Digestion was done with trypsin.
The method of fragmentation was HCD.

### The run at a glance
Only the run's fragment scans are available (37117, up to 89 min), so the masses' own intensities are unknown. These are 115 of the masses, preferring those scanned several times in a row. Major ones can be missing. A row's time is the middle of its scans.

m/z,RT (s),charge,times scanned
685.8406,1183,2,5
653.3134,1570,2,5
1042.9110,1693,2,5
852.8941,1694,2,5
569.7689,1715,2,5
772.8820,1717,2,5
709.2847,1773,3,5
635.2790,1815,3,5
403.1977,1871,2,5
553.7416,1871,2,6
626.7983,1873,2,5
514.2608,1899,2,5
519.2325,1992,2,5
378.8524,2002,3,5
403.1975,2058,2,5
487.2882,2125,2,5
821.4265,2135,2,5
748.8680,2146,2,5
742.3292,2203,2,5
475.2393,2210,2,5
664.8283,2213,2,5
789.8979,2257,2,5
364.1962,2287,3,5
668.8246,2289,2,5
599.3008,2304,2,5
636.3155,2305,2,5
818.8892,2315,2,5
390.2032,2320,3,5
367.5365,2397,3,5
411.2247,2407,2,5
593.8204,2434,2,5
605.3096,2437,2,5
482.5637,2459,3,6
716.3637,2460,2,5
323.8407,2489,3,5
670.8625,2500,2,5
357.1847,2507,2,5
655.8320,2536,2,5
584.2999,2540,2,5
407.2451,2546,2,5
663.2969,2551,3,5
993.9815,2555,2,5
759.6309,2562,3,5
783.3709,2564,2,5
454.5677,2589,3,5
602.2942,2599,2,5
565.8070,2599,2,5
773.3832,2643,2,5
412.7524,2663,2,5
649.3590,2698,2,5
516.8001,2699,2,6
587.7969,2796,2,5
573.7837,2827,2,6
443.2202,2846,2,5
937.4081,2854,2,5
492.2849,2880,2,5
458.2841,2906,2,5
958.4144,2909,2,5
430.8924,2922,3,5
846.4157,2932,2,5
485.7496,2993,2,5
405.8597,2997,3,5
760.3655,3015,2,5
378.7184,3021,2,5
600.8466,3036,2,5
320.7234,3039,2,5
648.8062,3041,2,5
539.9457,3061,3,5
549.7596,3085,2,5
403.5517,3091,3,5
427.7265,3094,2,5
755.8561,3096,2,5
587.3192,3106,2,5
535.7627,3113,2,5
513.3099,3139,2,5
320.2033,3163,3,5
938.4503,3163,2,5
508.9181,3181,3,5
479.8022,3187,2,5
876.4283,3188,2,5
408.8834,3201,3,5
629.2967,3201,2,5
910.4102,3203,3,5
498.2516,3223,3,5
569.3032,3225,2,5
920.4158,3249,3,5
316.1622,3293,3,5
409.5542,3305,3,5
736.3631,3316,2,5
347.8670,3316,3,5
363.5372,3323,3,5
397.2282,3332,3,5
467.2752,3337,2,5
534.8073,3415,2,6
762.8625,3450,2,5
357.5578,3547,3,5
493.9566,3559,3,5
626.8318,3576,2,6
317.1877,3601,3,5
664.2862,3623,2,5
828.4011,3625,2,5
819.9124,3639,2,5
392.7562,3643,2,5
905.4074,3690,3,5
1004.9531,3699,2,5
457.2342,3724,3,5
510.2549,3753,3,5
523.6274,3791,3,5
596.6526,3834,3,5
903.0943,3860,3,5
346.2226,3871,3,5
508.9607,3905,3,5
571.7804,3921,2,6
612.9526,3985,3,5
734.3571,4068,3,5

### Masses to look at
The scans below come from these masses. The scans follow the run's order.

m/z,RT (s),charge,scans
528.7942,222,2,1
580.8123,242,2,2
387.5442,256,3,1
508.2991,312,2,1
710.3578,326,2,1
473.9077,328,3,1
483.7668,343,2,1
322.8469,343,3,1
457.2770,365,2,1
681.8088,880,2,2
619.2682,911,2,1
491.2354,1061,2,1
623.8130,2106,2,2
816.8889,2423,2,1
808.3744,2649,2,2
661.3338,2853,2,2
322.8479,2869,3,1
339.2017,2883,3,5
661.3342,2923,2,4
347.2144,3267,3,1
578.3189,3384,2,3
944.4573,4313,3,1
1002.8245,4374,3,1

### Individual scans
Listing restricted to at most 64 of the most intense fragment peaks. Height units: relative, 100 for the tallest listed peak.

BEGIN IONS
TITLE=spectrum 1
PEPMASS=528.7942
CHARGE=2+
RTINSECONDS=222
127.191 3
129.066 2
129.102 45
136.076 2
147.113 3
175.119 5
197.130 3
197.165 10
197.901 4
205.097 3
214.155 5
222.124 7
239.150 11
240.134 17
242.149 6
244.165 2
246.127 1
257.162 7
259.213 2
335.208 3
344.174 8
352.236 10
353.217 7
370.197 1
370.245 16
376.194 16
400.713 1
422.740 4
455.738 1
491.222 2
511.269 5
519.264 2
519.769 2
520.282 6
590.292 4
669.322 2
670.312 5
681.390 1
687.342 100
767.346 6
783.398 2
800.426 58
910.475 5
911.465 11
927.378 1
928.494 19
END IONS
Assignment: KQLPVDNSR
Confidence: 0.99
Assignments:
175.119: y1
376.194: y3
491.222: y4
590.292: y5
687.342: y6
344.174: y6++
800.426: y7
400.713: y7++
928.494: y8
257.162: b2
370.245: b3
681.390: b6
669.322: y6-H2O
670.312: y6-NH3
783.398: y7-NH3
910.475: y8-H2O
911.465: y8-NH3
455.738: y8-H2O++
239.150: b2-H2O
240.134: b2-NH3
352.236: b3-H2O
353.217: b3-NH3
520.282: precursor-NH3++
197.130: internal PV
214.155: internal QL-CO
242.149: internal QL

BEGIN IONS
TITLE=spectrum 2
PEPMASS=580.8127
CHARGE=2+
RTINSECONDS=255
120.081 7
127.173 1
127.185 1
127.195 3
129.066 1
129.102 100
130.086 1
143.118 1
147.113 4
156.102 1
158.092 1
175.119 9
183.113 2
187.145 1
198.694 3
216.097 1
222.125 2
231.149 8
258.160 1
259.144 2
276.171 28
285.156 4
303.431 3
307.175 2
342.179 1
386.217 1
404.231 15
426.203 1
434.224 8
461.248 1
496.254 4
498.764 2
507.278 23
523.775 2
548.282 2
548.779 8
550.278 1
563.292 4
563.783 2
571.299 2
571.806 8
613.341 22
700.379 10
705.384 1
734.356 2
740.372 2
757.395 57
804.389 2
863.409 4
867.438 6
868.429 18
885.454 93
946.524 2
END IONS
Assignment: FKQGSPNNIR
Confidence: 0.99
Assignments:
175.119: y1
613.341: y5
307.175: y5++
700.379: y6
757.395: y7
885.454: y8
507.278: y9++
276.171: b2
404.231: b3
461.248: b4
548.282: b5
158.092: y1-NH3
342.179: y6-NH3++
740.372: y7-NH3
867.438: y8-H2O
868.429: y8-NH3
434.224: y8-H2O++
498.764: y9-NH3++
258.160: b2-H2O
259.144: b2-NH3
386.217: b3-H2O
571.806: precursor-H2O++
120.081: Imm-F

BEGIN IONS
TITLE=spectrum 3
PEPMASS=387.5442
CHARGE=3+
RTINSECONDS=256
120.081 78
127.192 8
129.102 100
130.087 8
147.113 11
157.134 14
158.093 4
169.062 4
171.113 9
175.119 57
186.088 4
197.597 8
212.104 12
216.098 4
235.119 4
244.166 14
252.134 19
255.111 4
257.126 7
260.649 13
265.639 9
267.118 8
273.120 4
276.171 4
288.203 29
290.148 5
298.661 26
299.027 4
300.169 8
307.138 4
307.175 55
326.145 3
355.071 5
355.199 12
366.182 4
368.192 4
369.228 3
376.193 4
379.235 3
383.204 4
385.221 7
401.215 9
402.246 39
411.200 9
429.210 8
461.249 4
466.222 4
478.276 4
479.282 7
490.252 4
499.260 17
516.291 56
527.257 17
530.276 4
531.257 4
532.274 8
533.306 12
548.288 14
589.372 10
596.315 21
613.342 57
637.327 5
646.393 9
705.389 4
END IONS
The same neutral mass as scan 2, in a different charge state and at about the same time. Shared peaks include that scan's b2, b4, b5, y1, y5 and y5++.
Assignment: FKQGSPNNIR
Confidence: 0.98
Assignments:
175.119: y1
288.203: y2
402.246: y3
516.291: y4
613.342: y5
307.175: y5++
276.171: b2
461.249: b4
548.288: b5
158.093: y1-NH3
385.221: y3-NH3
499.260: y4-NH3
596.315: y5-NH3
298.661: y5-NH3++
530.276: b5-H2O
531.257: b5-NH3
265.639: b5-H2O++
186.088: internal QG
212.104: internal PN
255.111: internal QGS-H2O
273.120: internal QGS
326.145: internal PNN
401.215: internal KQGS
120.081: Imm-F

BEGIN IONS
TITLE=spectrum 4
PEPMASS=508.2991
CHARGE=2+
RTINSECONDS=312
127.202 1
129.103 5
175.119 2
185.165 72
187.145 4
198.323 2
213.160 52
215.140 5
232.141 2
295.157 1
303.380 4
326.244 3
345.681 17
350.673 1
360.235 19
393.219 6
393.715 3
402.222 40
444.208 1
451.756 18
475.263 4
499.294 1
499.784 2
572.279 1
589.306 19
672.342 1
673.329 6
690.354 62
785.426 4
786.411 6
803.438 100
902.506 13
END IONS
Assignment: IVITNDKGR
Confidence: 0.99
Assignments:
175.119: y1
232.141: y2
360.235: y3
475.263: y4
589.306: y5
295.157: y5++
690.354: y6
345.681: y6++
803.438: y7
402.222: y7++
902.506: y8
451.756: y8++
213.160: b2
326.244: b3
572.279: y5-NH3
672.342: y6-H2O
673.329: y6-NH3
785.426: y7-H2O
786.411: y7-NH3
393.219: y7-H2O++
185.165: a2
499.294: precursor-H2O++
499.784: precursor-NH3++
187.145: internal IT-CO
215.140: internal IT
444.208: internal ITND

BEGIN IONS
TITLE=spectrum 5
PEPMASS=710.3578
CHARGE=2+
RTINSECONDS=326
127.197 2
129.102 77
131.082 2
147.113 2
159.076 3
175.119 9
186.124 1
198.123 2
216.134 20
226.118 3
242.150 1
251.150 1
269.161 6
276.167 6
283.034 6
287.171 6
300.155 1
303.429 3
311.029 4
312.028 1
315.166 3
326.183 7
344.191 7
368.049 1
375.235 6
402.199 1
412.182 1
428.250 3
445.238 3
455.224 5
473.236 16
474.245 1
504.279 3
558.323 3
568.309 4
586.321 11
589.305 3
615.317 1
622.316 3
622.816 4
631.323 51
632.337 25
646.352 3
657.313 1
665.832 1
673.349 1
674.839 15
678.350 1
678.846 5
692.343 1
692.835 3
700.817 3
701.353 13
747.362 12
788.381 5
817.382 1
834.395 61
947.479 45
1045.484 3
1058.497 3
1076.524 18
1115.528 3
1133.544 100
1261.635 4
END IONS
Assignment: ASKGEISDQEVTR
Confidence: 0.99
Assignments:
175.119: y1
276.167: y2
375.235: y3
504.279: y4
632.337: y5
747.362: y6
834.395: y7
947.479: y8
474.245: y8++
1076.524: y9
1133.544: y10
1261.635: y11
631.323: y11++
674.839: y12++
159.076: b2
287.171: b3
344.191: b4
473.236: b5
586.321: b6
673.349: b7
788.381: b8
1045.484: b10
1115.528: y10-H2O
622.316: y11-H2O++
622.816: y11-NH3++
665.832: y12-H2O++
269.161: b3-H2O
326.183: b4-H2O
455.224: b5-H2O
568.309: b6-H2O
131.082: a2
445.238: a5
558.323: a6
701.353: precursor-H2O++
186.124: internal KG
198.123: internal SK-H2O
216.134: internal SK
300.155: internal GEI
315.166: internal KGE
402.199: internal SKGE
428.250: internal KGEI

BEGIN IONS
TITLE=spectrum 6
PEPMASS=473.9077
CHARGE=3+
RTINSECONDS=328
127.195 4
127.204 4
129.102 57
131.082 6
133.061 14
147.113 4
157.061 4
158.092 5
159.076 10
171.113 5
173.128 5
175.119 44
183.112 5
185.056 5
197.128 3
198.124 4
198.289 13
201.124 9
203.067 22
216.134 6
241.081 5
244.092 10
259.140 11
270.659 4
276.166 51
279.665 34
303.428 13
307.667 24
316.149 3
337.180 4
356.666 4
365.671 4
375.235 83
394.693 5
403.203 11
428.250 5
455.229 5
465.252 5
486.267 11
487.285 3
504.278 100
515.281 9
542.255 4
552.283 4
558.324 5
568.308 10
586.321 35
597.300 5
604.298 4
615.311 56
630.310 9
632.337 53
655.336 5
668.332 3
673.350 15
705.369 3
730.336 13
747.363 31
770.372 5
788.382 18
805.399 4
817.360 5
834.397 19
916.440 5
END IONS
Same neutral mass as scan 5, at another charge and at about the same time. Recurring here: that scan's b8, y1, y2, y3, y4, y5, y6 and y7.
Assignment: ASKGEISDQEVTR
Confidence: 0.99
Assignments:
175.119: y1
276.166: y2
375.235: y3
504.278: y4
632.337: y5
747.363: y6
834.397: y7
159.076: b2
586.321: b6
673.350: b7
337.180: b7++
788.382: b8
394.693: b8++
916.440: b9
158.092: y1-NH3
259.140: y2-NH3
486.267: y4-H2O
615.311: y5-NH3
307.667: y5-H2O++
730.336: y6-NH3
365.671: y6-NH3++
817.360: y7-NH3
455.229: b5-H2O
568.308: b6-H2O
655.336: b7-H2O
770.372: b8-H2O
131.082: a2
558.324: a6
173.128: internal IS-CO
183.112: internal IS-H2O
185.056: internal SD-H2O
198.124: internal SK-H2O
201.124: internal IS
203.067: internal SD
216.134: internal SK
244.092: internal DQ
316.149: internal ISD
428.250: internal KGEI

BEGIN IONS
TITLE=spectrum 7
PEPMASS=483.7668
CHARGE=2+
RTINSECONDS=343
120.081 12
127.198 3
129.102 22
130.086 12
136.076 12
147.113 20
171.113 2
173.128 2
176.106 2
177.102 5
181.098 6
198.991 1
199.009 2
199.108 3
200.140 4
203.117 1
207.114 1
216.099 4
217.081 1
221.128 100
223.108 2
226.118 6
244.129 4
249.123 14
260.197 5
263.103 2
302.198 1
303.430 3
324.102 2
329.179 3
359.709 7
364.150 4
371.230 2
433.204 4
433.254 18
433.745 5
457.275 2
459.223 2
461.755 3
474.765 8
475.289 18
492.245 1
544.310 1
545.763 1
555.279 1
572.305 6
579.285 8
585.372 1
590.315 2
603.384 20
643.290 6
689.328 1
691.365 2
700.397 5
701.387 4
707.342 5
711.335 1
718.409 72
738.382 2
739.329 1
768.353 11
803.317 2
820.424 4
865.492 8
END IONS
Assignment: TFDKSQLK
Confidence: 0.99
Assignments:
147.113: y1
260.197: y2
475.289: y4
603.384: y5
302.198: y5++
718.409: y6
359.709: y6++
865.492: y7
249.123: b2
364.150: b3
492.245: b4
579.285: b5
707.342: b6
820.424: b7
129.102: y1-H2O
130.086: y1-NH3
371.230: y3-NH3
457.275: y4-H2O
585.372: y5-H2O
700.397: y6-H2O
701.387: y6-NH3
689.328: b6-H2O
221.128: a2
474.765: precursor-H2O++
216.099: internal SQ
244.129: internal DK
263.103: internal FD
459.223: internal DKSQ
120.081: Imm-F

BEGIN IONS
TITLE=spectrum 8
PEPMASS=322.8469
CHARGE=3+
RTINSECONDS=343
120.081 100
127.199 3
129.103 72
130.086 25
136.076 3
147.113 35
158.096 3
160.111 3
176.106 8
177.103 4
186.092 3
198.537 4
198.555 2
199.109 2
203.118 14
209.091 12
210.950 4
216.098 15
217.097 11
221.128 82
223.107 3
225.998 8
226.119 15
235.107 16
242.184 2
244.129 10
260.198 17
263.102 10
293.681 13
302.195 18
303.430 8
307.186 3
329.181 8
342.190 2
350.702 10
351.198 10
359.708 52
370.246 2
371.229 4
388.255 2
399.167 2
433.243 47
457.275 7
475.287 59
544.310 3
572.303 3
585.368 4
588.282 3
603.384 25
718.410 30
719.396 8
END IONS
The same neutral mass as scan 7, in a different charge state and at about the same time. Shared peaks include scan 7's y1, y2, y4, y5, y5++, y6 and y6++.
Assignment: TFDKSQLK
Confidence: 0.99
Assignments:
147.113: y1
260.198: y2
388.255: y3
475.287: y4
603.384: y5
302.195: y5++
718.410: y6
359.708: y6++
433.243: y7++
129.103: y1-H2O
130.086: y1-NH3
242.184: y2-H2O
370.246: y3-H2O
371.229: y3-NH3
457.275: y4-H2O
585.368: y5-H2O
293.681: y5-NH3++
350.702: y6-H2O++
351.198: y6-NH3++
221.128: a2
216.098: internal SQ
235.107: internal FD-CO
244.129: internal DK
263.102: internal FD
329.181: internal SQL
120.081: Imm-F

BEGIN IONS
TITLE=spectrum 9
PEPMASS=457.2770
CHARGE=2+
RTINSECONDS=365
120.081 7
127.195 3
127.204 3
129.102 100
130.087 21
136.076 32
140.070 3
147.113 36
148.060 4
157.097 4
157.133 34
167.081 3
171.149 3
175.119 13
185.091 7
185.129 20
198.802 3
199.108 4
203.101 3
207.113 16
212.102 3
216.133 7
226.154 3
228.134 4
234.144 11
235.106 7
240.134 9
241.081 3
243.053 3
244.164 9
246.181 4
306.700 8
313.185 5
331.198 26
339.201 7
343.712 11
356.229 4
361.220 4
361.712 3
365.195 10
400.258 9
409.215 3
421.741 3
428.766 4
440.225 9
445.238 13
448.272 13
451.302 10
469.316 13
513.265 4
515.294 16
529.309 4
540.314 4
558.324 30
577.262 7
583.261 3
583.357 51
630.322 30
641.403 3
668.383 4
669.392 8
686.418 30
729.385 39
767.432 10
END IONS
Assignment: GGIKINPSK
Confidence: 0.99
Assignments:
147.113: y1
234.144: y2
331.198: y3
445.238: y4
558.324: y5
686.418: y6
343.712: y6++
400.258: y7++
428.766: y8++
228.134: b3
356.229: b4
469.316: b5
583.357: b6
767.432: b8
129.102: y1-H2O
130.087: y1-NH3
216.133: y2-H2O
313.185: y3-H2O
540.314: y5-H2O
669.392: y6-NH3
339.201: b4-NH3
451.302: b5-H2O
226.154: b5-H2O++
448.272: precursor-H2O++
157.097: internal PS-CO
167.081: internal PS-H2O
185.091: internal PS
212.102: internal NP

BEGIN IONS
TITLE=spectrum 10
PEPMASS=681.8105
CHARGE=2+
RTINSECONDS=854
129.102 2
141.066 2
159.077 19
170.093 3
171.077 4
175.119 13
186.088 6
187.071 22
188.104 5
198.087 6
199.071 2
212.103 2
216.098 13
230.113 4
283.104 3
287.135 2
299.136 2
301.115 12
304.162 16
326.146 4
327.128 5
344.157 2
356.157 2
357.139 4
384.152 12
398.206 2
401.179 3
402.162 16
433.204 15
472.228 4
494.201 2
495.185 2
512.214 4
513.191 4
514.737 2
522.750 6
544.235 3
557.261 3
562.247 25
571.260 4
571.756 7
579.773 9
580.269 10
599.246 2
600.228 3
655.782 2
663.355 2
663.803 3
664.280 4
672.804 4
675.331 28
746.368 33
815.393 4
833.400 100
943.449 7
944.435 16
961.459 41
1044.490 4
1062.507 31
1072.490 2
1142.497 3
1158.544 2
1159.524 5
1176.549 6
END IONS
Assignment: DANTQSALEEER
Confidence: 0.99
Assignments:
175.119: y1
304.162: y2
433.204: y3
562.247: y4
675.331: y5
746.368: y6
833.400: y7
961.459: y8
1062.507: y9
1176.549: y10
187.071: b2
301.115: b3
402.162: b4
287.135: y2-NH3
544.235: y4-H2O
815.393: y7-H2O
943.449: y8-H2O
944.435: y8-NH3
472.228: y8-H2O++
1044.490: y9-H2O
522.750: y9-H2O++
1158.544: y10-H2O
1159.524: y10-NH3
579.773: y10-H2O++
580.269: y10-NH3++
283.104: b3-H2O
384.152: b4-H2O
512.214: b5-H2O
513.191: b5-NH3
599.246: b6-H2O
600.228: b6-NH3
159.077: a2
672.804: precursor-H2O++
186.088: internal AN
188.104: internal NT-CO
198.087: internal NT-H2O
212.103: internal TQ-H2O
216.098: internal NT
230.113: internal TQ
326.146: internal NTQ-H2O
344.157: internal NTQ

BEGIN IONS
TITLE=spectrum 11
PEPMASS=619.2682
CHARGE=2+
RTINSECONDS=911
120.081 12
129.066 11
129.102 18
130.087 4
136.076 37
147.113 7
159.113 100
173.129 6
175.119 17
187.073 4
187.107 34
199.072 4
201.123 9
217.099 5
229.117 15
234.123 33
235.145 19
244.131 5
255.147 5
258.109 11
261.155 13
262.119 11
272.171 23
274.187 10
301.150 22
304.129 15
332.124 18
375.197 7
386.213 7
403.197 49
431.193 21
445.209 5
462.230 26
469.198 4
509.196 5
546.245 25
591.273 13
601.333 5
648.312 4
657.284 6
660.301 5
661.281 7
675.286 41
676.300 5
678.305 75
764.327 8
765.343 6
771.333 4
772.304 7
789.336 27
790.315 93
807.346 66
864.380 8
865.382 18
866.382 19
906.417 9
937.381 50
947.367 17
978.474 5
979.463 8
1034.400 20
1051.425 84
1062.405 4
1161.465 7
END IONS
Assignment: (pyro)-QGYVESESNNK
Confidence: 0.99
Assignments:
147.113: y1
261.155: y2
375.197: y3
462.230: y4
591.273: y5
678.305: y6
807.346: y7
906.417: y8
332.124: b3
431.193: b4
129.102: y1-H2O
130.087: y1-NH3
244.131: y2-NH3
660.301: y6-H2O
661.281: y6-NH3
789.336: y7-H2O
790.315: y7-NH3
304.129: a3
403.197: a4
136.076: Imm-Y

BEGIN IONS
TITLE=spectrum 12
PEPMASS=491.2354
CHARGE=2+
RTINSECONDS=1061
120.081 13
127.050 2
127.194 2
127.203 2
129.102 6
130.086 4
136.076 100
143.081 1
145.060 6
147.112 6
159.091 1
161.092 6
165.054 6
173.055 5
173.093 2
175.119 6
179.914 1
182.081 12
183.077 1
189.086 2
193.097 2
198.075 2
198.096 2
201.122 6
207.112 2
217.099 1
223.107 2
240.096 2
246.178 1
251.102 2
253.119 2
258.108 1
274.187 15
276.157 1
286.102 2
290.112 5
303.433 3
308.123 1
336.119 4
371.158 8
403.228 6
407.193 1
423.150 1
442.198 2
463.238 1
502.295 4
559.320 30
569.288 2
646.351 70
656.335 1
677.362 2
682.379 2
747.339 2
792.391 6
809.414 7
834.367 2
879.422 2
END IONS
Assignment: DGYSGVEVR
Confidence: 0.99
Assignments:
175.119: y1
274.187: y2
403.228: y3
502.295: y4
559.320: y5
646.351: y6
809.414: y7
173.055: b2
336.119: b3
423.150: b4
792.391: y7-NH3
145.060: a2
308.123: a3
223.107: internal YS-CO
251.102: internal YS
407.193: internal YSGV
136.076: Imm-Y

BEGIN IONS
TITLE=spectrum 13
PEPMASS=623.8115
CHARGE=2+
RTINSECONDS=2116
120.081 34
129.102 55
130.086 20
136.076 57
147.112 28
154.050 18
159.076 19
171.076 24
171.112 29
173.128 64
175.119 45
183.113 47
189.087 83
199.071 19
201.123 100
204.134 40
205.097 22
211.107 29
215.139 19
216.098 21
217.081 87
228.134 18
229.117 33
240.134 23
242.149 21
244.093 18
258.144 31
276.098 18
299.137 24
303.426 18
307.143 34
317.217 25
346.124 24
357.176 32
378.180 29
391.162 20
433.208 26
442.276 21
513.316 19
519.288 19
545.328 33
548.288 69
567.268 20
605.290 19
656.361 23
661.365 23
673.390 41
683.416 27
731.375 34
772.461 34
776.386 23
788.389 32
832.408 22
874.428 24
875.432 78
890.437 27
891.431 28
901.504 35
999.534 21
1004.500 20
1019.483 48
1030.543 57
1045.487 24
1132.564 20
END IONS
Assignment: SEEEVQVEIGK
Confidence: 0.99
Assignments:
147.112: y1
204.134: y2
317.217: y3
545.328: y5
673.390: y6
772.461: y7
901.504: y8
1030.543: y9
217.081: b2
346.124: b3
129.102: y1-H2O
130.086: y1-NH3
656.361: y6-NH3
199.071: b2-H2O
189.087: a2
357.176: internal EVQ
Another precursor seems to contribute: EVENDIGLAC(cam)K, 2+, precursor 624.30. Ions: b2 229.117, y2 307.143, y3 378.180, y5 548.288, y6 661.365, y8 890.437, y9 1019.483

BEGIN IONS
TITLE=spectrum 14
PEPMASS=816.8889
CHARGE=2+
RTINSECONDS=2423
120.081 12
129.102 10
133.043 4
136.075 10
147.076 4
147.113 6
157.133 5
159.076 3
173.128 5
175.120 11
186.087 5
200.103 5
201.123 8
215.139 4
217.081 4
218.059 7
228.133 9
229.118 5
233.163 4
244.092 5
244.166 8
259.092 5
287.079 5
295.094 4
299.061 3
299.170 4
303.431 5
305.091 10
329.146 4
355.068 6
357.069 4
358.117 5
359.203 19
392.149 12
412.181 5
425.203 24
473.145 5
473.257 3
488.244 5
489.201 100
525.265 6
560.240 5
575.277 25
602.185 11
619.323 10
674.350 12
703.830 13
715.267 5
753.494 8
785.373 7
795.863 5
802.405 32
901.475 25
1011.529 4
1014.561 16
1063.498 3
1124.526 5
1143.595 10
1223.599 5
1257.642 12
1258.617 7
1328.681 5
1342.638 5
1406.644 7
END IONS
Assignment: C(cam)GSANELVQVSEPSR
Confidence: 0.99
Assignments:
175.120: y1
359.203: y3
488.244: y4
575.277: y5
674.350: y6
802.405: y7
901.475: y8
1014.561: y9
1143.595: y10
1257.642: y11
1328.681: y12
218.059: b2
305.091: b3
785.373: y7-NH3
287.079: b3-H2O
358.117: b4-H2O
473.145: b5-NH3
602.185: b6-NH3
715.267: b7-NH3
133.043: a1

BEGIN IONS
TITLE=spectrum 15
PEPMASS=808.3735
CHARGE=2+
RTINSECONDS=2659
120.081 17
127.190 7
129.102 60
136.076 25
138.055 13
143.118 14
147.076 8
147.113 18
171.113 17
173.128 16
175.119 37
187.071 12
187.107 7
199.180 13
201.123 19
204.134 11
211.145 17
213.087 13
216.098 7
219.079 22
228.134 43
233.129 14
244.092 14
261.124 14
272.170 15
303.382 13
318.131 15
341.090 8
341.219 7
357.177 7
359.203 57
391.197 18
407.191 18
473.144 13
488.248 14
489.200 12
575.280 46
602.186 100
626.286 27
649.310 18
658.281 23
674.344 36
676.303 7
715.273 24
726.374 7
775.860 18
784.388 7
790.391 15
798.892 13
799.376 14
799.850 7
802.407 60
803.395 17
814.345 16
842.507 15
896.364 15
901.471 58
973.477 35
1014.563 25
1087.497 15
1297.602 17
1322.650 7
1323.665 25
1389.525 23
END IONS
Against scan 14, this peptide measures about 17.03 Da lighter. Shared peaks include scan 14's y1, y3, y4, y5, y6, y7, y8 and y9.
Assignment: C(pyrocam)GSANELVQVSEPSR
Confidence: 0.70
Assignments:
175.119: y1
359.203: y3
488.248: y4
575.280: y5
674.344: y6
802.407: y7
901.471: y8
1014.563: y9
473.144: b5
602.186: b6
715.273: b7
814.345: b8
784.388: y7-H2O
341.090: b4-H2O
799.376: precursor-H2O++
799.850: precursor-NH3++
216.098: internal GSA
341.219: internal LVQ
357.177: internal NEL

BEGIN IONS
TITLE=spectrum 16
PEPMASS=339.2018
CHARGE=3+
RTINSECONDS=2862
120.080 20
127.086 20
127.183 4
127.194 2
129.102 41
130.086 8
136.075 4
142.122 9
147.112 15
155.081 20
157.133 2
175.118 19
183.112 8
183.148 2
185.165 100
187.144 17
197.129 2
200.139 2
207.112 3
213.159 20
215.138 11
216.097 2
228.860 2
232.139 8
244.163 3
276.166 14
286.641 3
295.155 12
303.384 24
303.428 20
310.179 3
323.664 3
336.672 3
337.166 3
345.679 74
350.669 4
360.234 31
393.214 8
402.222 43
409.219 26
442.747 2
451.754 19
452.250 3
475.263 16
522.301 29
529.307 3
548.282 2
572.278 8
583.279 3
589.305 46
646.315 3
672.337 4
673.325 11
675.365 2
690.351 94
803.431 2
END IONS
Same neutral mass as scan 4, at another charge, but 43 min later. Shared peaks include scan 4's y4, y5, y5++, y6, y6++, y7, y7++ and y8++.
Assignment: IVITNDKGR
Confidence: 0.99
Assignments:
175.118: y1
232.139: y2
360.234: y3
475.263: y4
589.305: y5
295.155: y5++
690.351: y6
345.679: y6++
803.431: y7
402.222: y7++
451.754: y8++
213.159: b2
572.278: y5-NH3
286.641: y5-NH3++
672.337: y6-H2O
673.325: y6-NH3
336.672: y6-H2O++
337.166: y6-NH3++
393.214: y7-H2O++
442.747: y8-H2O++
185.165: a2
187.144: internal IT-CO
197.129: internal IT-H2O
215.138: internal IT
216.097: internal TN

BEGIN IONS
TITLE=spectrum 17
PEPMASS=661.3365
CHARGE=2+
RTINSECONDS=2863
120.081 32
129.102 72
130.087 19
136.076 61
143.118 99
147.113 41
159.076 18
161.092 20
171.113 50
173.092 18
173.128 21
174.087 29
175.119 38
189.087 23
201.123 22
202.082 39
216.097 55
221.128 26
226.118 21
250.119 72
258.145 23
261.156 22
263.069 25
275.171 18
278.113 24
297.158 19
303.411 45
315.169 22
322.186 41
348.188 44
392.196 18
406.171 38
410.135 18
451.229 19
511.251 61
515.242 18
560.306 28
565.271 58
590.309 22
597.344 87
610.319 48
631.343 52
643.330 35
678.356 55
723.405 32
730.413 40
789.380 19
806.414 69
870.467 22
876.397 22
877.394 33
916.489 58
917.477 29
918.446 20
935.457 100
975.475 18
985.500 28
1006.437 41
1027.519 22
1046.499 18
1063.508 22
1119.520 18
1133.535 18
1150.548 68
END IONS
Assignment: NYQWVAGEVQK
Confidence: 0.90
Assignments:
147.113: y1
275.171: y2
560.306: y5
631.343: y6
730.413: y7
916.489: y8
278.113: b2
406.171: b3
129.102: y1-H2O
130.087: y1-NH3
258.145: y2-NH3
1027.519: y9-NH3
250.119: a2
136.076: Imm-Y

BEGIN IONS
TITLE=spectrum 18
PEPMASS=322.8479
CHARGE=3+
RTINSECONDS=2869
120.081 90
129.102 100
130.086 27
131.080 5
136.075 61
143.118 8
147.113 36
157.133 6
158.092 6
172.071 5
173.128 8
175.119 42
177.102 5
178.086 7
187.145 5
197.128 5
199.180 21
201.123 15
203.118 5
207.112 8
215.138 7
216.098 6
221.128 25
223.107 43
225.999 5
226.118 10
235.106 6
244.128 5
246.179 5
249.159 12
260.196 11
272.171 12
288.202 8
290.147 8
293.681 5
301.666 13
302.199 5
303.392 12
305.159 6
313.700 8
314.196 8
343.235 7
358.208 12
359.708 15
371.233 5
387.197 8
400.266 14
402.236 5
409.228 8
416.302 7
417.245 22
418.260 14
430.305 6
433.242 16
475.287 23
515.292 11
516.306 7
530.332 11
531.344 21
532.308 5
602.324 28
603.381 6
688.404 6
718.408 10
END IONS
Same neutral mass as scan 7, in a different charge state, but 42 min later. Shared peaks include scan 7's y1, y2, y4, y5, y6 and y6++.
Assignment: TFDKSQLK
Confidence: 0.99
Assignments:
147.113: y1
260.196: y2
475.287: y4
603.381: y5
718.408: y6
359.708: y6++
433.242: y7++
129.102: y1-H2O
130.086: y1-NH3
371.233: y3-NH3
293.681: y5-NH3++
221.128: a2
120.081: Imm-F

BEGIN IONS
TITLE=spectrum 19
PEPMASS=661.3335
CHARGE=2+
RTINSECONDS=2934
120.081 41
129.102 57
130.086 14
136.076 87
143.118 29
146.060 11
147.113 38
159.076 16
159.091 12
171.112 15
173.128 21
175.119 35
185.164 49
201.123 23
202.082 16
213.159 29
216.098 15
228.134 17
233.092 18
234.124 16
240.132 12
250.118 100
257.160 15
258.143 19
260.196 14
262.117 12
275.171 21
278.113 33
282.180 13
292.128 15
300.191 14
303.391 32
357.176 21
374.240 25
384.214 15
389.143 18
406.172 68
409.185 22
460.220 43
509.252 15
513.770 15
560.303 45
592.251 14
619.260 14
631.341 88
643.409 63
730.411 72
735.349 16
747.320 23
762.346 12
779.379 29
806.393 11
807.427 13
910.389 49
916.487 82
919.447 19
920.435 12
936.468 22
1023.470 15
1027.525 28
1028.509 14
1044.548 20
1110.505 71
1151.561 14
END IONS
Same precursor as scan 17. Shared peaks include scan 17's b2, b3, y1, y2, y5, y6, y7 and y8.
Assignment: NYQWVAGEVQK
Confidence: 0.99
Assignments:
147.113: y1
275.171: y2
374.240: y3
560.303: y5
631.341: y6
730.411: y7
916.487: y8
1044.548: y9
278.113: b2
406.172: b3
592.251: b4
129.102: y1-H2O
130.086: y1-NH3
257.160: y2-H2O
258.143: y2-NH3
1027.525: y9-NH3
513.770: y9-H2O++
389.143: b3-NH3
250.118: a2
143.118: internal VA-CO
171.112: internal VA
228.134: internal VQ
292.128: internal YQ
357.176: internal EVQ
136.076: Imm-Y
159.091: Imm-W

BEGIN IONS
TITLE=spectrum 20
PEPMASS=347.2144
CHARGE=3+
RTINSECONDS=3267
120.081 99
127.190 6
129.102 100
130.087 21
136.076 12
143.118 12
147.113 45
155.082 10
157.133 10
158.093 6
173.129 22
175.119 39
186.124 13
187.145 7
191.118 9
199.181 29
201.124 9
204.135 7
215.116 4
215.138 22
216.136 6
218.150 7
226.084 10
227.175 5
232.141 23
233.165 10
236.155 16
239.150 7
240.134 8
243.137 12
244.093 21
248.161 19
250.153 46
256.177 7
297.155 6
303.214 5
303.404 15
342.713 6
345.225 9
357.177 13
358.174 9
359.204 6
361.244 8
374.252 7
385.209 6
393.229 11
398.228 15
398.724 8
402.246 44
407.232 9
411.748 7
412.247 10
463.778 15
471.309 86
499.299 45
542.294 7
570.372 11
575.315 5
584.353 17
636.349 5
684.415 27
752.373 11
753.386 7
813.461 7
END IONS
Assignment: LLENVPAKR
Confidence: 0.99
Assignments:
175.119: y1
303.214: y2
374.252: y3
471.309: y4
236.155: y4++
570.372: y5
684.415: y6
342.713: y6++
813.461: y7
407.232: y7++
463.778: y8++
227.175: b2
158.093: y1-NH3
398.228: y7-H2O++
398.724: y7-NH3++
199.181: a2
357.177: internal LEN
Another precursor seems to contribute: NKDLAPGIGR, 3+, precursor 347.53. Ions: y2 232.141, y3 345.225, b3 358.174, y4 402.246, y5 499.299, b5 542.294

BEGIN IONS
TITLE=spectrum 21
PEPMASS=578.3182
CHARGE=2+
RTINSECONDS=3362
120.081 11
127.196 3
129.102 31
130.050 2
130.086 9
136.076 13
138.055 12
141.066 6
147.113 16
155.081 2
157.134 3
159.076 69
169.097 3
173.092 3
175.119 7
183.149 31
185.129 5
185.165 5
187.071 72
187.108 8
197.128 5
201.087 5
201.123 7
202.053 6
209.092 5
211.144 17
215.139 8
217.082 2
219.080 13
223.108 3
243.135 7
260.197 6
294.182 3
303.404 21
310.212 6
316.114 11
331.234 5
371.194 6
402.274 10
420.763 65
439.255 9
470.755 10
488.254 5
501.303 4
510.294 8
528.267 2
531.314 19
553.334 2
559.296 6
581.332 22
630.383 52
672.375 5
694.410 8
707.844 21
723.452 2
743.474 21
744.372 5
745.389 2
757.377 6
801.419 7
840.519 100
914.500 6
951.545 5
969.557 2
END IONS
Assignment: DAEPIVEAALK
Confidence: 0.99
Assignments:
147.113: y1
260.197: y2
331.234: y3
402.274: y4
531.314: y5
630.383: y6
743.474: y7
840.519: y8
420.763: y8++
969.557: y9
187.071: b2
316.114: b3
129.102: y1-H2O
130.086: y1-NH3
951.545: y9-H2O
159.076: a2
157.134: internal AL-CO
173.092: internal AE-CO
183.149: internal PI-CO
185.129: internal AL
201.087: internal AE
211.144: internal PI
310.212: internal PIV
371.194: internal VEAA
439.255: internal EPIV
510.294: internal PIVEA
581.332: internal PIVEAA

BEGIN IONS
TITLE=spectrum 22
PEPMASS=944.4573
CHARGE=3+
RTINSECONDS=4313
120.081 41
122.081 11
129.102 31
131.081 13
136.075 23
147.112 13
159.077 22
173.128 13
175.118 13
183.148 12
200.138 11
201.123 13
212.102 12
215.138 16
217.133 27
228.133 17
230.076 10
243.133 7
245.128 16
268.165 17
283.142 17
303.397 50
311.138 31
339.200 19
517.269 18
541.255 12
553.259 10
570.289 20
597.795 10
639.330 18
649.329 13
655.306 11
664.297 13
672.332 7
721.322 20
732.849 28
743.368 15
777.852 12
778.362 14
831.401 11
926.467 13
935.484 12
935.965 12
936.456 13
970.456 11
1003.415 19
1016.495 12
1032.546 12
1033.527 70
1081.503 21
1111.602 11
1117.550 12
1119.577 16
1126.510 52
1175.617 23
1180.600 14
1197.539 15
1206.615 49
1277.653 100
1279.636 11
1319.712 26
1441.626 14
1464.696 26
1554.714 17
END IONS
Assignment: SASDPSTGHYPGAVNIPFPNLFNAETK
Confidence: 0.90
Assignments:
147.112: y1
1033.527: y9
517.269: y9++
1180.600: y10
1277.653: y11
639.330: y11++
159.077: b2
1003.415: b10
664.297: b14++
1441.626: b15
721.322: b15++
1554.714: b16
777.852: b16++
129.102: y1-H2O
1016.495: y9-NH3
655.306: b14-H2O++
131.081: a2
228.133: internal GAV
120.081: Imm-F
136.075: Imm-Y

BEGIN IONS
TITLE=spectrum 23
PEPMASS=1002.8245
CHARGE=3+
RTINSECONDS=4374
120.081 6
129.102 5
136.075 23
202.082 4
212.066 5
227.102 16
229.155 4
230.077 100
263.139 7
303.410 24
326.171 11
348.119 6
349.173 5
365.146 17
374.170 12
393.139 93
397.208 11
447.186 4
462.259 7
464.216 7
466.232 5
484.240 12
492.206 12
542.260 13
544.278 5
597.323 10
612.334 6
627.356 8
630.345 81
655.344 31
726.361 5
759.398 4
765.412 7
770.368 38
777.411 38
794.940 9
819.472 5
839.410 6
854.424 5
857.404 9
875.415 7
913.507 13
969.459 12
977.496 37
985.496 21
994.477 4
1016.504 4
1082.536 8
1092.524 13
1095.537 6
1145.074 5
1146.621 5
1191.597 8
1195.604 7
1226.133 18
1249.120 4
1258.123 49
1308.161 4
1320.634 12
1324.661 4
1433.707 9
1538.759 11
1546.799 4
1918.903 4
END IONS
Assignment: DNYVPEVSAIEQDIIEVDPDTKEM(ox)LK
Confidence: 0.99
Assignments:
765.412: y6
977.496: y8
1092.524: y9
1191.597: y10
1320.634: y11
1433.707: y12
1546.799: y13
1918.903: y16
1016.504: y17++
1095.537: y19++
1145.074: y20++
1258.123: y22++
230.077: b2
393.139: b3
492.206: b4
129.102: y1-H2O
1249.120: y22-H2O++
212.066: b2-H2O
202.082: a2
365.146: a3
464.216: a4
227.102: internal PE
263.139: internal YV
326.171: internal VPE
484.240: internal PEVSA
597.323: internal PEVSAI
136.075: Imm-Y

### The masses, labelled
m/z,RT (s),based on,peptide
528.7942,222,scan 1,KQLPVDNSR
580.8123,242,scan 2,FKQGSPNNIR
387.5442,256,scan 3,FKQGSPNNIR
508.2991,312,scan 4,IVITNDKGR
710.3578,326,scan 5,ASKGEISDQEVTR
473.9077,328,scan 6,ASKGEISDQEVTR
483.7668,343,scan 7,TFDKSQLK
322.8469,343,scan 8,TFDKSQLK
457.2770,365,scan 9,GGIKINPSK
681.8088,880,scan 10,DANTQSALEEER
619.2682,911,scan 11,(pyro)-QGYVESESNNK
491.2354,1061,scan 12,DGYSGVEVR
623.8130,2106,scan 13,SEEEVQVEIGK
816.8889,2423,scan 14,C(cam)GSANELVQVSEPSR
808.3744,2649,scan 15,C(pyrocam)GSANELVQVSEPSR (uncertain)
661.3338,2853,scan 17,NYQWVAGEVQK
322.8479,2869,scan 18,TFDKSQLK
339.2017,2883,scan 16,IVITNDKGR
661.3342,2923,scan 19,NYQWVAGEVQK
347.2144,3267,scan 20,LLENVPAKR
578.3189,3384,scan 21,DAEPIVEAALK
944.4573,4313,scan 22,SASDPSTGHYPGAVNIPFPNLFNAETK
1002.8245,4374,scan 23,DNYVPEVSAIEQDIIEVDPDTKEM(ox)LK